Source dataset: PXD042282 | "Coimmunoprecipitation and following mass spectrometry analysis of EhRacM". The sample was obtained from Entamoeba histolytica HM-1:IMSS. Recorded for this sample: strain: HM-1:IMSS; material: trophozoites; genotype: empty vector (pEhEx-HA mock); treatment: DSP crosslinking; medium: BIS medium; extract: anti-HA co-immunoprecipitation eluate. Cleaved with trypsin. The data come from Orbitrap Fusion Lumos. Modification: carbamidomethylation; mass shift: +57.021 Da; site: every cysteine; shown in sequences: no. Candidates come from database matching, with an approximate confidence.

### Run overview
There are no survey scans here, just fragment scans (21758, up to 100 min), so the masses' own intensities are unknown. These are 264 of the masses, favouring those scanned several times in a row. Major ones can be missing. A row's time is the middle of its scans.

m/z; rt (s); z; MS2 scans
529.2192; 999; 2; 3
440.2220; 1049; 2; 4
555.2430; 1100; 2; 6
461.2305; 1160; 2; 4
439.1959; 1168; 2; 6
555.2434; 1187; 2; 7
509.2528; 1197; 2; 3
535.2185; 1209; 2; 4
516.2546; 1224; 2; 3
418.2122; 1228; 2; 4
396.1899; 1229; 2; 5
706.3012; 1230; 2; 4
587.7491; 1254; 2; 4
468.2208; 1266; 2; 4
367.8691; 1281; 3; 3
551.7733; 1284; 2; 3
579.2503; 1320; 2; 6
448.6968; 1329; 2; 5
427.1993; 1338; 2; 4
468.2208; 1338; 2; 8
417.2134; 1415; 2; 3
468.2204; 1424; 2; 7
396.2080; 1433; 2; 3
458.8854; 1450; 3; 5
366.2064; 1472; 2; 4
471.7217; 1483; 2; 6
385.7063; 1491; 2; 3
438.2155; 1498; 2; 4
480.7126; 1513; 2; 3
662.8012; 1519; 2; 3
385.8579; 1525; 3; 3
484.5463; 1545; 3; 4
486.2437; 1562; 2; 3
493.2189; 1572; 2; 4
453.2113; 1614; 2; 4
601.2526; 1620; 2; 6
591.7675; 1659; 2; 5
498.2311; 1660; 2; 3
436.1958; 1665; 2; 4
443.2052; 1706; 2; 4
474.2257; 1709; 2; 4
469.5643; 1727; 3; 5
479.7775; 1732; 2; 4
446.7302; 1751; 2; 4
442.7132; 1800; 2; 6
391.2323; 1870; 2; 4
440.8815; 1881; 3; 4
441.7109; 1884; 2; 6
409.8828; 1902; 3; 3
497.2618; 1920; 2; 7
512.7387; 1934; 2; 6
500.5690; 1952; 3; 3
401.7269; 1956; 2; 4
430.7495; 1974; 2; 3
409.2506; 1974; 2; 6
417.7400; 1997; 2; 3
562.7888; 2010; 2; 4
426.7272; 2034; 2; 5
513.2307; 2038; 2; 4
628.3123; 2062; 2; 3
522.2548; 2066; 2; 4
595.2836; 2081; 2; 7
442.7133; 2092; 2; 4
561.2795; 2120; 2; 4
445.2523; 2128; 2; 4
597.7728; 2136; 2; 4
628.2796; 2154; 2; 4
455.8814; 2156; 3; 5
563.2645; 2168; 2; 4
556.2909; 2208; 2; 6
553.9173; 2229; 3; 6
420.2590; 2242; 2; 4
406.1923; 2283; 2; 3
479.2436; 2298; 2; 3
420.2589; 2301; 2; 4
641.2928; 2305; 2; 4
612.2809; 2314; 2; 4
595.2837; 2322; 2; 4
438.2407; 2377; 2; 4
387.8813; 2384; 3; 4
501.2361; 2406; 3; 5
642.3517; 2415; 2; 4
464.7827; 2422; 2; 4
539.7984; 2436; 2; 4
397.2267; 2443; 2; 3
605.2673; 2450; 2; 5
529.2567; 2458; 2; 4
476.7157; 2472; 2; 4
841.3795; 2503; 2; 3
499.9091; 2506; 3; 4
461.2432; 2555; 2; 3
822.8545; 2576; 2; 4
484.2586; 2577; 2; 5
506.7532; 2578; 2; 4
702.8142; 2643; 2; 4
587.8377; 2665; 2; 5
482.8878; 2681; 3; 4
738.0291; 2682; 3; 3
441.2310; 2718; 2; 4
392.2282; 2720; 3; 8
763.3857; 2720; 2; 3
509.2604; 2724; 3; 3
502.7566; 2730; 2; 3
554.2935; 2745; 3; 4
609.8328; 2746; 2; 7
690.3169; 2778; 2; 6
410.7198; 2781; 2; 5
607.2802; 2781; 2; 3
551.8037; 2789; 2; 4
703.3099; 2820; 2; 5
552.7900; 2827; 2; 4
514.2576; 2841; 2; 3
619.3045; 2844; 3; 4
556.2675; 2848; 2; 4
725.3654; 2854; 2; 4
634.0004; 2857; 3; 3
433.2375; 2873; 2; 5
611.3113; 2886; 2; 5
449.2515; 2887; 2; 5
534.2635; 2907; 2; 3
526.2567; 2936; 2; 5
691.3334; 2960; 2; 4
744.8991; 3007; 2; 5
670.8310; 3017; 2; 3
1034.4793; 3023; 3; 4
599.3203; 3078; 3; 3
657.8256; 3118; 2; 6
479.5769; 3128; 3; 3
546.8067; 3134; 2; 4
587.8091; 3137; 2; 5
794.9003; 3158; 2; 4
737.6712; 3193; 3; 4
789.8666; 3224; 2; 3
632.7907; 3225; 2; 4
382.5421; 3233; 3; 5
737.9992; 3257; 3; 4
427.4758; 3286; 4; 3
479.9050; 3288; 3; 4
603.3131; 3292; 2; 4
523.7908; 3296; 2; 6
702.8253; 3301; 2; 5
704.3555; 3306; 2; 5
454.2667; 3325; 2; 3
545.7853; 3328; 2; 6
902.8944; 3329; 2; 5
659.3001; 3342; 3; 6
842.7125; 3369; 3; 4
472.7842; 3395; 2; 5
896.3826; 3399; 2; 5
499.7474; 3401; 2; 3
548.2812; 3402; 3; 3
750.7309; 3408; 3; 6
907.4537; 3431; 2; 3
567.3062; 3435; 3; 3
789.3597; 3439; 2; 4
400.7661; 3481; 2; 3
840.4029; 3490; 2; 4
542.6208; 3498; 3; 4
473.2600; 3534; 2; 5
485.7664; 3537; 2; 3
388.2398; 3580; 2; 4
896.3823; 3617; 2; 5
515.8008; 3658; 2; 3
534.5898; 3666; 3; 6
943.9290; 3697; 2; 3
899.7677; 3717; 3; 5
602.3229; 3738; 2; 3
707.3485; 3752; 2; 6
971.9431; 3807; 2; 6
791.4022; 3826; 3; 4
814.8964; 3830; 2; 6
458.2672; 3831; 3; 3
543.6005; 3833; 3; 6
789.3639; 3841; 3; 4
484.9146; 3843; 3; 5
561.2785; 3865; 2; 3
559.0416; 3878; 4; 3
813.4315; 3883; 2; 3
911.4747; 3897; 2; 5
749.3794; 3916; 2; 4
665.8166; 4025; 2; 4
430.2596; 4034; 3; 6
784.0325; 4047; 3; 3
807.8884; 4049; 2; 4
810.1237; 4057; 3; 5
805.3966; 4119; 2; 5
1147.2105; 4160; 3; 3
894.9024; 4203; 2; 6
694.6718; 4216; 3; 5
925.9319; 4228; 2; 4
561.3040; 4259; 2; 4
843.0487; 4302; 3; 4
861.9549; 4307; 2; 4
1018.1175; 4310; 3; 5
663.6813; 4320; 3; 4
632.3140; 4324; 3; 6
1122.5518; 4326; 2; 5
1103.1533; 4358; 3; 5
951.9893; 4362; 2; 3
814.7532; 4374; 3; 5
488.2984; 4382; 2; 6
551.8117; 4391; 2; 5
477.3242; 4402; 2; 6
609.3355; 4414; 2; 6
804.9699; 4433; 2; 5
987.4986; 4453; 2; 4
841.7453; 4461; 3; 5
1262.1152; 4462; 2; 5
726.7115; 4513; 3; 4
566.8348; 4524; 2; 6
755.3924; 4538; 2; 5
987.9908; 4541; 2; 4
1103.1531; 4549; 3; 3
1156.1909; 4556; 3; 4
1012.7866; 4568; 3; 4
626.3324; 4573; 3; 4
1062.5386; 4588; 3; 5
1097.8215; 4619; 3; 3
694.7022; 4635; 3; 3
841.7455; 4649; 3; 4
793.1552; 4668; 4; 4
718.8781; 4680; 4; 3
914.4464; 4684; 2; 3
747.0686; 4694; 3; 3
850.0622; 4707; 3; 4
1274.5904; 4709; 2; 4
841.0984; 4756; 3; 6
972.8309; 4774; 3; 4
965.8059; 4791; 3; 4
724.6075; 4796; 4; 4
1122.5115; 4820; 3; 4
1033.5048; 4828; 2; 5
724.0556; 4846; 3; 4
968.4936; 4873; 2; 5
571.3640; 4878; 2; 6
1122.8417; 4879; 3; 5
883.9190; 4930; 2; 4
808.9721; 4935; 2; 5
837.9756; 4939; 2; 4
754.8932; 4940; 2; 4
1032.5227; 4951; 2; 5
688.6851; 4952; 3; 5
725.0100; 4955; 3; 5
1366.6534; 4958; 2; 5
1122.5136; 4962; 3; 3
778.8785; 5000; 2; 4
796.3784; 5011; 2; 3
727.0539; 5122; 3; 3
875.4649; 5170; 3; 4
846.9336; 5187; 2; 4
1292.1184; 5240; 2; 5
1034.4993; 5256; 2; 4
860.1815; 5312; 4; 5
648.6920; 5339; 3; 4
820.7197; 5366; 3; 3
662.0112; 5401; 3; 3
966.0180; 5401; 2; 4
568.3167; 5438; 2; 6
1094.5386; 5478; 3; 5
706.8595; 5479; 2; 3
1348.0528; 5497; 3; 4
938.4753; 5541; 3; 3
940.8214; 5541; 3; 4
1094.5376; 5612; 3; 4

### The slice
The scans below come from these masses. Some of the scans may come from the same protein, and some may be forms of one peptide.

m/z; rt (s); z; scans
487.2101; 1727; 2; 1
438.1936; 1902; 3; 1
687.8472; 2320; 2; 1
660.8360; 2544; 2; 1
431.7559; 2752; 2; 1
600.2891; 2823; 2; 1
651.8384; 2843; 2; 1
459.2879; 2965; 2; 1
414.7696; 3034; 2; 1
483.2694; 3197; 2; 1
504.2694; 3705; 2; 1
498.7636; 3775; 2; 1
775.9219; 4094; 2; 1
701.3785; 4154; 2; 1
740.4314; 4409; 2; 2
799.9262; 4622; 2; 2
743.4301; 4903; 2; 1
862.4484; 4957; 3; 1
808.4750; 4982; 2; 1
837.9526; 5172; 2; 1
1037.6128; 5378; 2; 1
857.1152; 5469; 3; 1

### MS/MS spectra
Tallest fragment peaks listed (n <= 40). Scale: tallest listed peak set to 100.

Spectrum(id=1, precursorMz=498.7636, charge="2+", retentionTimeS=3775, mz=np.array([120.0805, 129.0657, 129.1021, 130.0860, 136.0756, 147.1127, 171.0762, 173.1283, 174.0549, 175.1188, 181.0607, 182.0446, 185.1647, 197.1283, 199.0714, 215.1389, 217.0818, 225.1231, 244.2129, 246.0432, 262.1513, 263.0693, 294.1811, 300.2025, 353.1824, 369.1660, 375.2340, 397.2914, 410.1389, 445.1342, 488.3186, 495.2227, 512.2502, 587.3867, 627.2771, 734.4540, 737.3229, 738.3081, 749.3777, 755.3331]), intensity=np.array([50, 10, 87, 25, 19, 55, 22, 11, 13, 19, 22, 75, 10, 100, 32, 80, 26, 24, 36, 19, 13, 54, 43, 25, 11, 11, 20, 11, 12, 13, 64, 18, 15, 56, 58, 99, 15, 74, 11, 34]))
Leading candidate: DM[+15.9949]FVLLSR (confidence 99%)
From: Ral GTPase-activating protein subunit alpha/beta N-terminal domain-containing protein (EHI_170170, C4M1D9)
Assigned peaks:
ion	m/z
F immonium	120.0805
y1+	175.1188
b2-CH4SO+	199.0714
y2+	262.1513
b2+	263.0693
y3+	375.2340
b3+	410.1389
y4+	488.3186
y5+	587.3867
y6+	734.4540

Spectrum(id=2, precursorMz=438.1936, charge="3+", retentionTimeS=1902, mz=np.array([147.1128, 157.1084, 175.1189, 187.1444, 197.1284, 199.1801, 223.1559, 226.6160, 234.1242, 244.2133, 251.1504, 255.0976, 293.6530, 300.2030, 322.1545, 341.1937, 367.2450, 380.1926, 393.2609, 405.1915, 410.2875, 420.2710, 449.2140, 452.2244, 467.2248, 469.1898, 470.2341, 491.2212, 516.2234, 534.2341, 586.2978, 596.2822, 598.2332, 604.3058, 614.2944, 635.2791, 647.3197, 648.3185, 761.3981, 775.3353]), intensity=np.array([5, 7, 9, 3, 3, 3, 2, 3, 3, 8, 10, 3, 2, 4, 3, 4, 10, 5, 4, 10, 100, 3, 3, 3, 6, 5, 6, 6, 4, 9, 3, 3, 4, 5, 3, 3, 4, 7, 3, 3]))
Leading candidate: LHESFTEM[+15.9949]M[+15.9949]R (confidence 99%)
From: Ral GTPase-activating protein subunit alpha/beta N-terminal domain-containing protein (EHI_170170, C4M1D9)
Assigned peaks:
ion	m/z
y1-H2O+	157.1084
y1+	175.1189
a2+	223.1559
b2+	251.1504
y2+	322.1545
b3+	380.1926
y3-CH4SO+	405.1915
b4-H2O+	449.2140
b4+	467.2248
y3+	469.1898
y4-CH4SO+	534.2341
a5+	586.2978
b5-H2O+	596.2822
y4+	598.2332
b5+	614.2944
y5-CH4SO+	635.2791

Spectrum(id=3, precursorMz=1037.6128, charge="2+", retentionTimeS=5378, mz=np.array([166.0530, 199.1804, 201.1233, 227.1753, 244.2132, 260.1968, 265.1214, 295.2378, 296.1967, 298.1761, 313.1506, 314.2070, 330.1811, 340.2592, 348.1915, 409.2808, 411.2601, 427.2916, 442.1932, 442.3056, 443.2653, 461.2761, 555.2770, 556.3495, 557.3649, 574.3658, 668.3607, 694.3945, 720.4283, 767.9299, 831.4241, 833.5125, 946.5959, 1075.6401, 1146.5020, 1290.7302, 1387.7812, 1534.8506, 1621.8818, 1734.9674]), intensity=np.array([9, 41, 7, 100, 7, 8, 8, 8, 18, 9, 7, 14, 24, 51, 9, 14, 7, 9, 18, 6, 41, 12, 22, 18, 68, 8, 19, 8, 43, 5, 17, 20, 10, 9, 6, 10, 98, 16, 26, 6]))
Leading candidate: LLLLSFPSQEIIYPSIIK (confidence 99%)
From: Ral GTPase-activating protein subunit alpha/beta N-terminal domain-containing protein (EHI_170170, C4M1D9)
Assigned peaks:
ion	m/z
a2+	199.1804
internal LS	201.1233
b2+	227.1753
y2+	260.1968
internal LLS-H2O	296.1967
internal PSI	298.1761
internal PSQ	313.1506
internal LLS	314.2070
internal LSF-H2O	330.1811
b3+	340.2592
internal LSF	348.1915
internal PSII	411.2601
internal LLLS	427.2916
internal PSQE	442.1932
y4-H2O+	442.3056
internal LLSF	461.2761
internal PSQEI	555.2770
y5+	557.3649
internal PSQEII	668.3607
y12++	694.3945
y6+	720.4283
y13++	767.9299
y7+	833.5125
y8+	946.5959
y9+	1075.6401
y11+	1290.7302
y12+	1387.7812
y13+	1534.8506
y14+	1621.8818
y15+	1734.9674

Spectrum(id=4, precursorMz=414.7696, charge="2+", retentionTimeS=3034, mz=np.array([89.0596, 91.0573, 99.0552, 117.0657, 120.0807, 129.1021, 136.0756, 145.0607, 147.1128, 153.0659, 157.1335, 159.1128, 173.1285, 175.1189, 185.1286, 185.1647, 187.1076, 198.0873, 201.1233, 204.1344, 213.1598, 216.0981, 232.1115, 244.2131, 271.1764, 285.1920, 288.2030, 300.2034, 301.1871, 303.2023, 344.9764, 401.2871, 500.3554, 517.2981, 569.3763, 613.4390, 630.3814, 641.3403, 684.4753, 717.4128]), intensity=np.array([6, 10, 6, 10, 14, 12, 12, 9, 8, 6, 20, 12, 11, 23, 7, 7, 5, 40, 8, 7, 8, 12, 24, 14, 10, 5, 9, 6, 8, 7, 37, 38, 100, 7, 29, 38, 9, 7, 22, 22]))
Leading candidate: GSAIVIIR (confidence 99%)
From: Ral GTPase-activating protein subunit alpha/beta N-terminal domain-containing protein (EHI_170170, C4M1D9)
Assigned peaks:
ion	m/z
a2+	117.0657
b2+	145.0607
internal AI-CO	157.1335
y1+	175.1189
internal AI	185.1286
internal IV-CO	185.1647
b3-H2O+	198.0873
internal IV	213.1598
b3+	216.0981
y2-NH3+	271.1764
y2+	288.2030
y3+	401.2871
y4+	500.3554
y5+	613.4390
y6+	684.4753

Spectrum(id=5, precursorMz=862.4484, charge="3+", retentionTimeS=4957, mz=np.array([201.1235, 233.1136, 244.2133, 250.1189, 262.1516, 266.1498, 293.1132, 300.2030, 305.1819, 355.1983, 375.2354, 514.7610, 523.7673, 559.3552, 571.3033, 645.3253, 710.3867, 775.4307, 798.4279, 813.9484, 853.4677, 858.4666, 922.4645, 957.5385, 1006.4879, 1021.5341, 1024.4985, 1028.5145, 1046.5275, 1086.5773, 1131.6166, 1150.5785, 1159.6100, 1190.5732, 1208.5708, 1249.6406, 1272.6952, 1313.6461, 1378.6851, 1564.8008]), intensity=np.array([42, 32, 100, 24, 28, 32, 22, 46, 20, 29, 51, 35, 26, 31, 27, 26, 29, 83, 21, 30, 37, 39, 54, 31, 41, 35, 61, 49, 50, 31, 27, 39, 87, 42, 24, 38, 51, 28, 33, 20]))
Leading candidate: TTFRPENLSILYEVM[+15.9949]SEAILSR (confidence 90%)
From: Ral GTPase-activating protein subunit alpha/beta N-terminal domain-containing protein (EHI_170170, C4M1D9)
Assigned peaks:
ion	m/z
internal LS	201.1235
y2+	262.1516
internal YE	293.1132
y3+	375.2354
b9-H2O++	514.7610
b9++	523.7673
y5+	559.3552
b10-H2O++	571.3033
y7+	775.4307
y8-CH4SO+	858.4666
y8+	922.4645
y9-CH4SO+	957.5385
y9+	1021.5341
b9-H2O+	1028.5145
b9+	1046.5275
y10-CH4SO+	1086.5773
a10+	1131.6166
y10+	1150.5785
b10+	1159.6100
y11-CH4SO+	1249.6406
b11+	1272.6952
y11+	1313.6461
b13+	1564.8008

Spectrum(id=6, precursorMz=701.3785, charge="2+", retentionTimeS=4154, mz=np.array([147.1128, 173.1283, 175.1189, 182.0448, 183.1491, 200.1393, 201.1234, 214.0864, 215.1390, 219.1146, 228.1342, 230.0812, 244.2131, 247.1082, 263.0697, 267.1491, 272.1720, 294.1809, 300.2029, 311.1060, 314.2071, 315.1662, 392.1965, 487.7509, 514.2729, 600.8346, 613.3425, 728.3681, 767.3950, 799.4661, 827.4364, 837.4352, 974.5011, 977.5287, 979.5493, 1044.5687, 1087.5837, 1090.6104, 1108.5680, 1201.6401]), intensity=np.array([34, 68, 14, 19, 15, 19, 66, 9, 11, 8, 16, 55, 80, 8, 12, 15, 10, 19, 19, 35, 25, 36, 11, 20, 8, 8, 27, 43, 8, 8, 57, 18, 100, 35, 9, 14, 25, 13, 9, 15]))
Leading candidate: SLNLFVDVQNPR (confidence 99%)
From: Ral GTPase-activating protein subunit alpha/beta N-terminal domain-containing protein (EHI_170170, C4M1D9)
Assigned peaks:
ion	m/z
a2+	173.1283
y1+	175.1189
internal LN-CO	200.1393
b2+	201.1234
internal LN	228.1342
y2+	272.1720
b3+	315.1662
y8++	487.7509
y4+	514.2729
y5+	613.3425
y6+	728.3681
y7+	827.4364
y8+	974.5011
y9+	1087.5837
y10+	1201.6401

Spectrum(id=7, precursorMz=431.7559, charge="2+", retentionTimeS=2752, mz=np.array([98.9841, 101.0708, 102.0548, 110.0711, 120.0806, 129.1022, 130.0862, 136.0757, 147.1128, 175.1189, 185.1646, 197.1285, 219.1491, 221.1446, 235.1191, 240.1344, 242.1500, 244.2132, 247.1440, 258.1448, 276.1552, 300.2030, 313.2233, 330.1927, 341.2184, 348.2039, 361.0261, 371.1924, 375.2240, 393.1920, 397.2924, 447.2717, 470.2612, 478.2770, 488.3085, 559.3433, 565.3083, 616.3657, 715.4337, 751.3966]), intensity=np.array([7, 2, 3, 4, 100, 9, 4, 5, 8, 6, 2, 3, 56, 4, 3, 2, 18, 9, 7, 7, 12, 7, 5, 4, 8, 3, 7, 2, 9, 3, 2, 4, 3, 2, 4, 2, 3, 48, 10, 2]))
Leading candidate: FVGALVEK (confidence 99%)
From: Ral GTPase-activating protein subunit alpha/beta N-terminal domain-containing protein (EHI_170170, C4M1D9)
Assigned peaks:
ion	m/z
E immonium	102.0548
F immonium	120.0806
y1-H2O+	129.1022
y1-NH3+	130.0862
y1+	147.1128
a2+	219.1491
internal GAL	242.1500
b2+	247.1440
y2-H2O+	258.1448
y2+	276.1552
internal VGAL	341.2184
y3+	375.2240
y4+	488.3085
y5+	559.3433
y6+	616.3657
y7+	715.4337

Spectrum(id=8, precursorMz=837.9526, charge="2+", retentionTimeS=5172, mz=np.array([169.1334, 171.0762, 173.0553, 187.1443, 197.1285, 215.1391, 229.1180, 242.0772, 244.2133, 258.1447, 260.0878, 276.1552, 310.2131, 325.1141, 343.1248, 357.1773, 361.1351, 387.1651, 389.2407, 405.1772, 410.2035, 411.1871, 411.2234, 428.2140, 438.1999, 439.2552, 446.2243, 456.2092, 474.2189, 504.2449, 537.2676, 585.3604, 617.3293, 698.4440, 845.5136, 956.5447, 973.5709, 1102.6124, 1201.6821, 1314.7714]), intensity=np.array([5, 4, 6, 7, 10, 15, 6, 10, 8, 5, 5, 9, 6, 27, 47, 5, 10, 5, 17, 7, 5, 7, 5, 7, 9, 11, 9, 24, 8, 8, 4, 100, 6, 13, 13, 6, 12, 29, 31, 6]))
Leading candidate: DGSTIVEQFIPVLEK (confidence 99%)
From: Ral GTPase-activating protein subunit alpha/beta N-terminal domain-containing protein (EHI_170170, C4M1D9)
Assigned peaks:
ion	m/z
internal PV-CO	169.1334
b2+	173.0553
internal TI-CO	187.1443
internal PV	197.1285
internal TI	215.1391
internal VE	229.1180
b3-H2O+	242.0772
y2-H2O+	258.1447
b3+	260.0878
y2+	276.1552
internal IPV	310.2131
b4-H2O+	343.1248
internal VEQ	357.1773
b4+	361.1351
internal EQF-H2O	387.1651
y3+	389.2407
internal EQF	405.1772
internal PVLE	439.2552
a5+	446.2243
b5-H2O+	456.2092
b5+	474.2189
internal VEQF	504.2449
y5+	585.3604
y6+	698.4440
y7+	845.5136
y8-NH3+	956.5447
y8+	973.5709
y9+	1102.6124
y10+	1201.6821
y11+	1314.7714

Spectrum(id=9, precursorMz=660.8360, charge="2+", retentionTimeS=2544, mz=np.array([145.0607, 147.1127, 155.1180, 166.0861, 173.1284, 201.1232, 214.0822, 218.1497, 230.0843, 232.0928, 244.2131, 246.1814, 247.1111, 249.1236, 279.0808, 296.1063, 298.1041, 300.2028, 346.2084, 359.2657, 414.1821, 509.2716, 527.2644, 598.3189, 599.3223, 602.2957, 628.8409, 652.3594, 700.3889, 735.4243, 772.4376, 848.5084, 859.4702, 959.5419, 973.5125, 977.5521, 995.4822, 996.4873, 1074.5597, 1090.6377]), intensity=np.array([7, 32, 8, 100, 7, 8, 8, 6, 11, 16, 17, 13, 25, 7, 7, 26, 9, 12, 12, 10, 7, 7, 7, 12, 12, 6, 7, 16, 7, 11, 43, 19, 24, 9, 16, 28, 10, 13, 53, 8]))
Leading candidate: VM[+15.9949]TNSPCGVLVK (confidence 99%)
From: Ral GTPase-activating protein subunit alpha/beta N-terminal domain-containing protein (EHI_170170, C4M1D9)
Assigned peaks:
ion	m/z
y1+	147.1127
y2+	246.1814
b2+	247.1111
y3+	359.2657
internal PCGV	414.1821
internal PCGVL	527.2644
y11-H2O++	602.2957
parent-CH4SO++	628.8409
y7+	772.4376
y8+	859.4702
y9+	973.5125
y10+	1074.5597

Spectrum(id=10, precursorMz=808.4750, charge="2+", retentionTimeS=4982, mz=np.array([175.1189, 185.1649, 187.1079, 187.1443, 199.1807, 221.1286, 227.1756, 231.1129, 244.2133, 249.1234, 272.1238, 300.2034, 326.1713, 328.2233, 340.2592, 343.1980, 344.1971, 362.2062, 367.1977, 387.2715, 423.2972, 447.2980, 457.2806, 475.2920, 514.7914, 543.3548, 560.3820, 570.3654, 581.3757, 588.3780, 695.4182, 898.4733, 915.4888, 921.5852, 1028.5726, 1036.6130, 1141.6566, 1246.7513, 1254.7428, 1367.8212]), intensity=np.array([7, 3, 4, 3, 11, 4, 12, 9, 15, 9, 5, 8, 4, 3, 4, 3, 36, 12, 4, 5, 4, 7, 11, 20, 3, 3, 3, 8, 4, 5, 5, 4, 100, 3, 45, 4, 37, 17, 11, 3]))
Leading candidate: FTIIILPTQSDVLR (confidence 99%)
From: Ral GTPase-activating protein subunit alpha/beta N-terminal domain-containing protein (EHI_170170, C4M1D9)
Assigned peaks:
ion	m/z
y1+	175.1189
internal II-CO	199.1807
a2+	221.1286
internal II	227.1756
b2-H2O+	231.1129
b2+	249.1234
internal TII	328.2233
internal III	340.2592
b3-H2O+	344.1971
b3+	362.2062
y3+	387.2715
a4+	447.2980
b4-H2O+	457.2806
b4+	475.2920
y9++	514.7914
a5+	560.3820
b5-H2O+	570.3654
b5+	588.3780
y8+	915.4888
y9+	1028.5726
y10+	1141.6566
y11+	1254.7428
y12+	1367.8212

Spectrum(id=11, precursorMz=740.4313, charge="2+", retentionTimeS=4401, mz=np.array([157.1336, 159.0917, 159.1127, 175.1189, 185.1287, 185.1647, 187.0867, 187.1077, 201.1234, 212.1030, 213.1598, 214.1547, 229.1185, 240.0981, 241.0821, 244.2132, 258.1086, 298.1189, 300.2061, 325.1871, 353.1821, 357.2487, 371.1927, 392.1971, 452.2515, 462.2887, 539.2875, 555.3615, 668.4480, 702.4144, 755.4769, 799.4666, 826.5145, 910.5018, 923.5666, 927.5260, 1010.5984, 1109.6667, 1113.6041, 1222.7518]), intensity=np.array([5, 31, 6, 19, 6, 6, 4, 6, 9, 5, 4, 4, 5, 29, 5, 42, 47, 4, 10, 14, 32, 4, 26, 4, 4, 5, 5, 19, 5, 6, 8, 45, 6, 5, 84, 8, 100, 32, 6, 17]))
Leading candidate: EQLVSPASLPGLIR (confidence 99%)
From: Ral GTPase-activating protein subunit alpha/beta N-terminal domain-containing protein (EHI_170170, C4M1D9)
Assigned peaks:
ion	m/z
internal VS-CO	159.1127
y1+	175.1189
internal LV-CO	185.1647
internal VS	187.1077
internal SL	201.1234
internal LV	213.1598
b2-H2O+	240.0981
b2-NH3+	241.0821
b2+	258.1086
b3-H2O+	353.1821
b3+	371.1927
b4-H2O+	452.2515
y9++	462.2887
b5-H2O+	539.2875
y5+	555.3615
y6+	668.4480
y7+	755.4769
y8+	826.5145
y9+	923.5666
y10+	1010.5984
y11+	1109.6667
y12+	1222.7518

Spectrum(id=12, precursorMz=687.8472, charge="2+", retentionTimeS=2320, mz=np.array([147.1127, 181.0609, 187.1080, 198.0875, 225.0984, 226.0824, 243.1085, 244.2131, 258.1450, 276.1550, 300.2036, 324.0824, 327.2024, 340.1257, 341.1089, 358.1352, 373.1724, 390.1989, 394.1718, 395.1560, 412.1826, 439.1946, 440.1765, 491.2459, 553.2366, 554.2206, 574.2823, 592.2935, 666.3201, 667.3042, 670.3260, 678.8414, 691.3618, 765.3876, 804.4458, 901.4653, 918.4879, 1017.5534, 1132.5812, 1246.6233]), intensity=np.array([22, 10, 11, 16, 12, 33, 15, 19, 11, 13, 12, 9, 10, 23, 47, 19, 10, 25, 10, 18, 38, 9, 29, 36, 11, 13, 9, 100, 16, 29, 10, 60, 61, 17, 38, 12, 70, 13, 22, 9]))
Leading candidate: QNDVNLVTTNEK (confidence 99%)
From: Ral GTPase-activating protein subunit alpha/beta N-terminal domain-containing protein (EHI_170170, C4M1D9)
Assigned peaks:
ion	m/z
y1+	147.1127
b2-H2O+	225.0984
b2-NH3+	226.0824
b2+	243.1085
y2-H2O+	258.1450
y2+	276.1550
internal VNL	327.2024
b3-H2O+	340.1257
b3-NH3+	341.1089
b3+	358.1352
y3-NH3+	373.1724
y3+	390.1989
b4-H2O+	439.1946
b4-NH3+	440.1765
y4+	491.2459
b5-H2O+	553.2366
b5-NH3+	554.2206
y5-H2O+	574.2823
y5+	592.2935
b6-H2O+	666.3201
b6-NH3+	667.3042
parent-H2O++	678.8414
y6+	691.3618
b7-H2O+	765.3876
y7+	804.4458
y8-NH3+	901.4653
y8+	918.4879
y9+	1017.5534
y10+	1132.5812
y11+	1246.6233

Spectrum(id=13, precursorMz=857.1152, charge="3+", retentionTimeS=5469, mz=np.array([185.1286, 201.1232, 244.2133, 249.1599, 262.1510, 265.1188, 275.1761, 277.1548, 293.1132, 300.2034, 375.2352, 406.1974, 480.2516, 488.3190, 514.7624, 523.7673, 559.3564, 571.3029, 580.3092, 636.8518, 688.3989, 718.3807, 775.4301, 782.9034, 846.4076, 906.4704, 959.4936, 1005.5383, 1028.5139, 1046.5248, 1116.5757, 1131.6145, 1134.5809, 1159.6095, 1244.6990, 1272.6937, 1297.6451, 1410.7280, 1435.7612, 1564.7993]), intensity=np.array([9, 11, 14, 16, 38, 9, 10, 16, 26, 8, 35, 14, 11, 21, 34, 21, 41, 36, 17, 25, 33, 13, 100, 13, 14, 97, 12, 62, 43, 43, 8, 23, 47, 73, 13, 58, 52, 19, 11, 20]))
Relative to scan 5, this peptide measures about 16.00 Da lighter. Shared peaks include that scan's b9++, b10+, b11+, b13+, y2+, y3+, y5+ and y7+. Moved by the same mass: that scan's y8+ to 906.4704, y9+ to 1005.5383, y10+ to 1134.5809, y11+ to 1297.6451.
Leading candidate: TTFRPENLSILYEVMSEAILSR (confidence 99%)
From: Ral GTPase-activating protein subunit alpha/beta N-terminal domain-containing protein (EHI_170170, C4M1D9)
Assigned peaks:
ion	m/z
internal AI	185.1286
internal LS	201.1232
internal LY-CO	249.1599
y2+	262.1510
internal YE-CO	265.1188
internal LY	277.1548
internal YE	293.1132
y3+	375.2352
internal LYE	406.1974
b8++	480.2516
y4+	488.3190
b9-H2O++	514.7624
b9++	523.7673
y5+	559.3564
b10-H2O++	571.3029
b10++	580.3092
b11++	636.8518
y6+	688.3989
b12++	718.3807
y7+	775.4301
b13++	782.9034
b7+	846.4076
y8+	906.4704
b8+	959.4936
y9+	1005.5383
b9-H2O+	1028.5139
b9+	1046.5248
y10-H2O+	1116.5757
a10+	1131.6145
y10+	1134.5809
b10+	1159.6095
a11+	1244.6990
b11+	1272.6937
y11+	1297.6451
y12+	1410.7280
b12+	1435.7612
b13+	1564.7993

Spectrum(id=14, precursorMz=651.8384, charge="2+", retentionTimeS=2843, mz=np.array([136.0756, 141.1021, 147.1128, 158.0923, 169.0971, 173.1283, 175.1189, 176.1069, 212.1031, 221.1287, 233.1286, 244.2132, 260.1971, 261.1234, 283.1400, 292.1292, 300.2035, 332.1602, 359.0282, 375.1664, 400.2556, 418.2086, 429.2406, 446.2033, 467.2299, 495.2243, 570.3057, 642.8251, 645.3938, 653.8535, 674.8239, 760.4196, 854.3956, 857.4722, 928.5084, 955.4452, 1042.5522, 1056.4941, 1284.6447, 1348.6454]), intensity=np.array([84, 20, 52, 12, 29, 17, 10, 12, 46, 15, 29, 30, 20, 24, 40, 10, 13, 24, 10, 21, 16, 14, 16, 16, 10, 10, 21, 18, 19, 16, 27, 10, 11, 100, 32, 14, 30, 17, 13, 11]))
Leading candidate: YPNAPDGNTIIK (confidence 99%)
From: Ral GTPase-activating protein subunit alpha/beta N-terminal domain-containing protein (EHI_170170, C4M1D9)
Assigned peaks:
ion	m/z
Y immonium	136.0756
internal AP-CO	141.1021
y1+	147.1128
internal AP	169.0971
internal PN	212.1031
a2+	233.1286
y2+	260.1971
b2+	261.1234
internal PNA	283.1400
b3+	375.1664
a4+	418.2086
y8++	429.2406
b4+	446.2033
y11++	570.3057
y6+	645.3938
y7+	760.4196
y8+	857.4722
y9+	928.5084
y10+	1042.5522

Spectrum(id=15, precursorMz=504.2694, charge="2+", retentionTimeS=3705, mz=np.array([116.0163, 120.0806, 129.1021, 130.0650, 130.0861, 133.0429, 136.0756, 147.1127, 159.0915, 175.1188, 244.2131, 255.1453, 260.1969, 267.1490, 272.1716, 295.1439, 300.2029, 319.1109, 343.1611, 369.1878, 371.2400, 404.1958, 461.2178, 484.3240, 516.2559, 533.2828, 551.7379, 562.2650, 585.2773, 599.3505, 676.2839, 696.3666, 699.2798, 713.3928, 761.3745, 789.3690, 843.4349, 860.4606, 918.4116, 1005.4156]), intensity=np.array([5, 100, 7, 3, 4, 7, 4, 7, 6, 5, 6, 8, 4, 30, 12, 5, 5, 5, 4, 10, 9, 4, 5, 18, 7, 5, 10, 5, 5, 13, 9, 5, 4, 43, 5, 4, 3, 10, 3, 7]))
Leading candidate: FFNDIVPR (confidence 99%)
From: Ral GTPase-activating protein subunit alpha/beta N-terminal domain-containing protein (EHI_170170, C4M1D9)
Assigned peaks:
ion	m/z
F immonium	120.0806
y1+	175.1188
y2-NH3+	255.1453
a2+	267.1490
y2+	272.1716
b2+	295.1439
internal NDI	343.1611
y3+	371.2400
y4+	484.3240
y5+	599.3505
y6-NH3+	696.3666
y6+	713.3928
y7-NH3+	843.4349
y7+	860.4606

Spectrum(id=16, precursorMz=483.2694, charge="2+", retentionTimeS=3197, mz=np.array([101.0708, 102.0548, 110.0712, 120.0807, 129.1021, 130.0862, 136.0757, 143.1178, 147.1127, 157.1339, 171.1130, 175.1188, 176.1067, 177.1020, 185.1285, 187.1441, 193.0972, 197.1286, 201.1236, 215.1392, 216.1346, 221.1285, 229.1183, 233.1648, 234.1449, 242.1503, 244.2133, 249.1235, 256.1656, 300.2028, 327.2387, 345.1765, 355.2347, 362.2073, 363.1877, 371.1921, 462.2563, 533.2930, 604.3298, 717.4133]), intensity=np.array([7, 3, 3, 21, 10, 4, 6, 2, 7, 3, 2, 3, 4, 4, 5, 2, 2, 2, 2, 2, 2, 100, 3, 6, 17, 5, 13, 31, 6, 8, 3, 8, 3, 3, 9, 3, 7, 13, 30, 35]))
Leading candidate: TFLAAVESK (confidence 99%)
From: Ral GTPase-activating protein subunit alpha/beta N-terminal domain-containing protein (EHI_170170, C4M1D9)
Assigned peaks:
ion	m/z
E immonium	102.0548
F immonium	120.0807
y1-H2O+	129.1021
y1-NH3+	130.0862
internal AV-CO	143.1178
y1+	147.1127
internal LA-CO	157.1339
internal AV	171.1130
internal LA	185.1285
internal VE-CO	201.1236
y2-H2O+	216.1346
a2+	221.1285
internal VE	229.1183
y2+	234.1449
internal AAV	242.1503
b2+	249.1235
internal LAA	256.1656
y3-H2O+	345.1765
internal LAAV	355.2347
b3+	362.2073
y3+	363.1877
internal AAVE	371.1921
y4+	462.2563
y5+	533.2930
y6+	604.3298
y7+	717.4133

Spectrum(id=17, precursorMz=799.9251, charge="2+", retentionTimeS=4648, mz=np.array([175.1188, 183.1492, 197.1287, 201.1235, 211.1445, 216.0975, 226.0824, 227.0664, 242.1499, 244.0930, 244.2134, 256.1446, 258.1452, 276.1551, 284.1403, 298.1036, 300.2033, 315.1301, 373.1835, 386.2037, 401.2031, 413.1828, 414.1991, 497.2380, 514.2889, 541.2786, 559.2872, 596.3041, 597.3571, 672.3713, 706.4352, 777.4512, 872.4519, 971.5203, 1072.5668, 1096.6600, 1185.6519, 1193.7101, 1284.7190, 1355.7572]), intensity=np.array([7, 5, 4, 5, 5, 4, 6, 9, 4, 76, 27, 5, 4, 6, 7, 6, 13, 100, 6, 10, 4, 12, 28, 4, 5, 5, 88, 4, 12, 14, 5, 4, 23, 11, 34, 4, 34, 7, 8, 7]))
Leading candidate: DQAVITVAELPWEK (confidence 99%)
From: Ral GTPase-activating protein subunit alpha/beta N-terminal domain-containing protein (EHI_170170, C4M1D9)
Assigned peaks:
ion	m/z
internal LP-CO	183.1492
internal TV	201.1235
internal LP	211.1445
a2+	216.0975
b2-H2O+	226.0824
b2-NH3+	227.0664
b2+	244.0930
internal PW-CO	256.1446
y2-H2O+	258.1452
y2+	276.1551
internal PW	284.1403
b3-NH3+	298.1036
b3+	315.1301
a4+	386.2037
internal TVAE	401.2031
internal PWE	413.1828
b4+	414.1991
y4-H2O+	541.2786
y4+	559.2872
y5+	672.3713
y7+	872.4519
y8+	971.5203
y9+	1072.5668
y10+	1185.6519
y11+	1284.7190
y12+	1355.7572

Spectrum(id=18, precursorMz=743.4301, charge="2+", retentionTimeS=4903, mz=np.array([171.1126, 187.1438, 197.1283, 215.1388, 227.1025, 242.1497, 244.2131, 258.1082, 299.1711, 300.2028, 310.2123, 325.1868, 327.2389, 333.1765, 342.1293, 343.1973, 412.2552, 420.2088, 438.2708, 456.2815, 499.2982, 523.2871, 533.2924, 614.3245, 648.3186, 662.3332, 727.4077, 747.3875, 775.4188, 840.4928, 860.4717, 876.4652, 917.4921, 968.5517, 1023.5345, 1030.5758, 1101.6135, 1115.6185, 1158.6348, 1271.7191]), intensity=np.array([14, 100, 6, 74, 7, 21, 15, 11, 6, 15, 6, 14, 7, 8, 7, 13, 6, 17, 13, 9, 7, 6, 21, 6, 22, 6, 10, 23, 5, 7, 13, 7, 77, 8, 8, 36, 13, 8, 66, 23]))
Leading candidate: TLIGALGLVDLSGEK (confidence 99%)
From: Ral GTPase-activating protein subunit alpha/beta N-terminal domain-containing protein (EHI_170170, C4M1D9)
Assigned peaks:
ion	m/z
internal IG	171.1126
a2+	187.1438
b2-H2O+	197.1283
b2+	215.1388
internal IGA	242.1497
internal GALG	299.1711
b3-H2O+	310.2123
y3+	333.1765
y4+	420.2088
b5-H2O+	438.2708
b5+	456.2815
y5+	533.2924
y6+	648.3186
y7+	747.3875
y8+	860.4717
y9+	917.4921
y10+	1030.5758
y11+	1101.6135
y12+	1158.6348
y13+	1271.7191

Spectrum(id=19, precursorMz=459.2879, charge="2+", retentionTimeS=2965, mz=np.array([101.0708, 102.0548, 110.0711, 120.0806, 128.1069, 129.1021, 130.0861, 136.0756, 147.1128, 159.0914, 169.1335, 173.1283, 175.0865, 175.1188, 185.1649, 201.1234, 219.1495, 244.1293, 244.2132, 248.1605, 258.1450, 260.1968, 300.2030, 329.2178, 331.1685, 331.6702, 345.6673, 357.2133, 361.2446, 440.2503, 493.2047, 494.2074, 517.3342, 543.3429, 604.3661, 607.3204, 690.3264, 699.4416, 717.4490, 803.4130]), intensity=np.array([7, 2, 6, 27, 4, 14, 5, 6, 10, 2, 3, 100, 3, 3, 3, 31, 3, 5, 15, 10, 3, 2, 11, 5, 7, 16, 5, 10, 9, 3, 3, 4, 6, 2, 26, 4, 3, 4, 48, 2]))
Leading candidate: TVISGVLTK (confidence 99%)
From: Ral GTPase-activating protein subunit alpha/beta N-terminal domain-containing protein (EHI_170170, C4M1D9)
Assigned peaks:
ion	m/z
y1-H2O+	129.1021
y1-NH3+	130.0861
y1+	147.1128
a2+	173.1283
b2+	201.1234
internal SGV	244.1293
y2+	248.1605
internal ISG	258.1450
internal VISG	357.2133
y3+	361.2446
b5-H2O+	440.2503
y5+	517.3342
y6+	604.3661
y7-H2O+	699.4416
y7+	717.4490

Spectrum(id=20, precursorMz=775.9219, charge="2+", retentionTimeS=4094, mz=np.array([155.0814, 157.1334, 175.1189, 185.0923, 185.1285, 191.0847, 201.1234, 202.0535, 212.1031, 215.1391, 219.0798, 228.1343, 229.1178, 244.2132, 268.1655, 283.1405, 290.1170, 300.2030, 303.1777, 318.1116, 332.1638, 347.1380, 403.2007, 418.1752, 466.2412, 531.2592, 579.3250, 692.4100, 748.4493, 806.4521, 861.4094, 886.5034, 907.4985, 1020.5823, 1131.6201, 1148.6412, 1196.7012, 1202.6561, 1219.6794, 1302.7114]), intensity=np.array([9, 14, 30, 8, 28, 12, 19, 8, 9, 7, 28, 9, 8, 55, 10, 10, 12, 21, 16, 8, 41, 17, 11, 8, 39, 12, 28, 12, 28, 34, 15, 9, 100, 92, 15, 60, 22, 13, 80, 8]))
Leading candidate: IAM[+15.9949]AQLTNLLYQR (confidence 99%)
From: Ral GTPase-activating protein subunit alpha/beta N-terminal domain-containing protein (EHI_170170, C4M1D9)
Assigned peaks:
ion	m/z
a2+	157.1334
y1+	175.1189
b2+	185.1285
internal AM[+15.9949]-CO	191.0847
internal LT	215.1391
internal AM[+15.9949]	219.0798
internal NL	228.1343
b3-CH4SO+	268.1655
internal AM[+15.9949]A	290.1170
y2+	303.1777
b3+	332.1638
internal M[+15.9949]AQ	347.1380
b4+	403.2007
internal AM[+15.9949]AQ	418.1752
y3+	466.2412
b5+	531.2592
y4+	579.3250
y5+	692.4100
y6+	806.4521
y7+	907.4985
y8+	1020.5823
y9-NH3+	1131.6201
y9+	1148.6412
y10-NH3+	1202.6561
y10+	1219.6794
y11-CH4SO+	1302.7114

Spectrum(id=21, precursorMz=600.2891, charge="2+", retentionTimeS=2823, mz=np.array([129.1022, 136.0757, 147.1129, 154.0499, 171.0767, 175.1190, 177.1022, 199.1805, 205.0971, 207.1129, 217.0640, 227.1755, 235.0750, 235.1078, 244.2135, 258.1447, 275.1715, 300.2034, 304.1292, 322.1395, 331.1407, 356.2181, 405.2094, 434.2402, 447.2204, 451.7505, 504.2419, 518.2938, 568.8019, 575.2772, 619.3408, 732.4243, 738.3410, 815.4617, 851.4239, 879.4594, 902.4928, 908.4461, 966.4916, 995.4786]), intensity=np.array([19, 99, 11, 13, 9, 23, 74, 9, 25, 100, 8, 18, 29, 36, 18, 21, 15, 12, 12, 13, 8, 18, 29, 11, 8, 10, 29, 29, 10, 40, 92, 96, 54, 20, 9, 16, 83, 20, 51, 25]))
Leading candidate: GFSGLYAGGDQK (confidence 99%)
From: Ral GTPase-activating protein subunit alpha/beta N-terminal domain-containing protein (EHI_170170, C4M1D9)
Assigned peaks:
ion	m/z
y1-H2O+	129.1022
Y immonium	136.0757
y1+	147.1129
a2+	177.1022
b2+	205.0971
y2-NH3+	258.1447
y2+	275.1715
b4-H2O+	331.1407
y4+	447.2204
y5+	504.2419
y6+	575.2772
y7+	738.3410
y8+	851.4239
y9+	908.4461
y10+	995.4786

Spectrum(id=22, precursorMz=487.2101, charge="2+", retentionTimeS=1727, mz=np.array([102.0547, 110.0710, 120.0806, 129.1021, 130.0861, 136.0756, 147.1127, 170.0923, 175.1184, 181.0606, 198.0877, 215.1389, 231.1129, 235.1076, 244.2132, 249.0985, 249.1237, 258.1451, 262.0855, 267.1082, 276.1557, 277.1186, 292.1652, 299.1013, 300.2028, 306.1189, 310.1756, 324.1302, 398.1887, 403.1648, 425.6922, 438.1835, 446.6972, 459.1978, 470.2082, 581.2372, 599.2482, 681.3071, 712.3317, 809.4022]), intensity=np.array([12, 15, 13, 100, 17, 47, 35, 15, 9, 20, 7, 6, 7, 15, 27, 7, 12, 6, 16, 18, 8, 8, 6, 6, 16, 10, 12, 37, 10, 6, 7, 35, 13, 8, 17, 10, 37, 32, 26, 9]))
Leading candidate: NM[+15.9949]IECYK (confidence 99%)
From: Ral GTPase-activating protein subunit alpha/beta N-terminal domain-containing protein (EHI_170170, C4M1D9)
Assigned peaks:
ion	m/z
E immonium	102.0547
y1-H2O+	129.1021
y1-NH3+	130.0861
Y immonium	136.0756
y1+	147.1127
b2-CH4SO+	198.0877
b2+	262.0855
y2-H2O+	292.1652
y2+	310.1756
internal IEC	403.1648
y3+	470.2082
y4-H2O+	581.2372
y4+	599.2482
y5+	712.3317

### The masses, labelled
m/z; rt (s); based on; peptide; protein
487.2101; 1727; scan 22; NM[+15.9949]IECYK; Ral GTPase-activating protein subunit alpha/beta N-terminal domain-containing protein (C4M1D9)
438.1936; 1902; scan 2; LHESFTEM[+15.9949]M[+15.9949]R; Ral GTPase-activating protein subunit alpha/beta N-terminal domain-containing protein (C4M1D9)
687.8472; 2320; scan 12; QNDVNLVTTNEK; Ral GTPase-activating protein subunit alpha/beta N-terminal domain-containing protein (C4M1D9)
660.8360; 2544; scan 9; VM[+15.9949]TNSPCGVLVK; Ral GTPase-activating protein subunit alpha/beta N-terminal domain-containing protein (C4M1D9)
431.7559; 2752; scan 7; FVGALVEK; Ral GTPase-activating protein subunit alpha/beta N-terminal domain-containing protein (C4M1D9)
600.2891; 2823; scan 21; GFSGLYAGGDQK; Ral GTPase-activating protein subunit alpha/beta N-terminal domain-containing protein (C4M1D9)
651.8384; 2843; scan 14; YPNAPDGNTIIK; Ral GTPase-activating protein subunit alpha/beta N-terminal domain-containing protein (C4M1D9)
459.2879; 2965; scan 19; TVISGVLTK; Ral GTPase-activating protein subunit alpha/beta N-terminal domain-containing protein (C4M1D9)
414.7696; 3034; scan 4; GSAIVIIR; Ral GTPase-activating protein subunit alpha/beta N-terminal domain-containing protein (C4M1D9)
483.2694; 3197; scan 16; TFLAAVESK; Ral GTPase-activating protein subunit alpha/beta N-terminal domain-containing protein (C4M1D9)
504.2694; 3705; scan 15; FFNDIVPR; Ral GTPase-activating protein subunit alpha/beta N-terminal domain-containing protein (C4M1D9)
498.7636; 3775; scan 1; DM[+15.9949]FVLLSR; Ral GTPase-activating protein subunit alpha/beta N-terminal domain-containing protein (C4M1D9)
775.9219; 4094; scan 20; IAM[+15.9949]AQLTNLLYQR; Ral GTPase-activating protein subunit alpha/beta N-terminal domain-containing protein (C4M1D9)
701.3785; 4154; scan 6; SLNLFVDVQNPR; Ral GTPase-activating protein subunit alpha/beta N-terminal domain-containing protein (C4M1D9)
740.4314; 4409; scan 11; EQLVSPASLPGLIR; Ral GTPase-activating protein subunit alpha/beta N-terminal domain-containing protein (C4M1D9)
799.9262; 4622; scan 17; DQAVITVAELPWEK; Ral GTPase-activating protein subunit alpha/beta N-terminal domain-containing protein (C4M1D9)
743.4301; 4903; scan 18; TLIGALGLVDLSGEK; Ral GTPase-activating protein subunit alpha/beta N-terminal domain-containing protein (C4M1D9)
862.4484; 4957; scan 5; TTFRPENLSILYEVM[+15.9949]SEAILSR; Ral GTPase-activating protein subunit alpha/beta N-terminal domain-containing protein (C4M1D9)
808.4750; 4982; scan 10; FTIIILPTQSDVLR; Ral GTPase-activating protein subunit alpha/beta N-terminal domain-containing protein (C4M1D9)
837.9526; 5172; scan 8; DGSTIVEQFIPVLEK; Ral GTPase-activating protein subunit alpha/beta N-terminal domain-containing protein (C4M1D9)
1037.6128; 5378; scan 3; LLLLSFPSQEIIYPSIIK; Ral GTPase-activating protein subunit alpha/beta N-terminal domain-containing protein (C4M1D9)
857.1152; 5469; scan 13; TTFRPENLSILYEVMSEAILSR; Ral GTPase-activating protein subunit alpha/beta N-terminal domain-containing protein (C4M1D9)

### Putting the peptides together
- Scans 1, 2, 3, 4, 5, 6, 7, 8, 9, 10, 11, 12, 13, 14, 15, 16, 17, 18, 19, 20, 21 and 22: 21 peptides of Ral GTPase-activating protein subunit alpha/beta N-terminal domain-containing protein (EHI_170170, C4M1D9). These scans cover residues 109-121, 239-259, 307-313, 317-328, 368-389, 404-421, 498-528, 533-540, 542-551, 685-706, 726-734, 800-814, 875-886, 938-977 and 1005-1016 of its 1114 residues.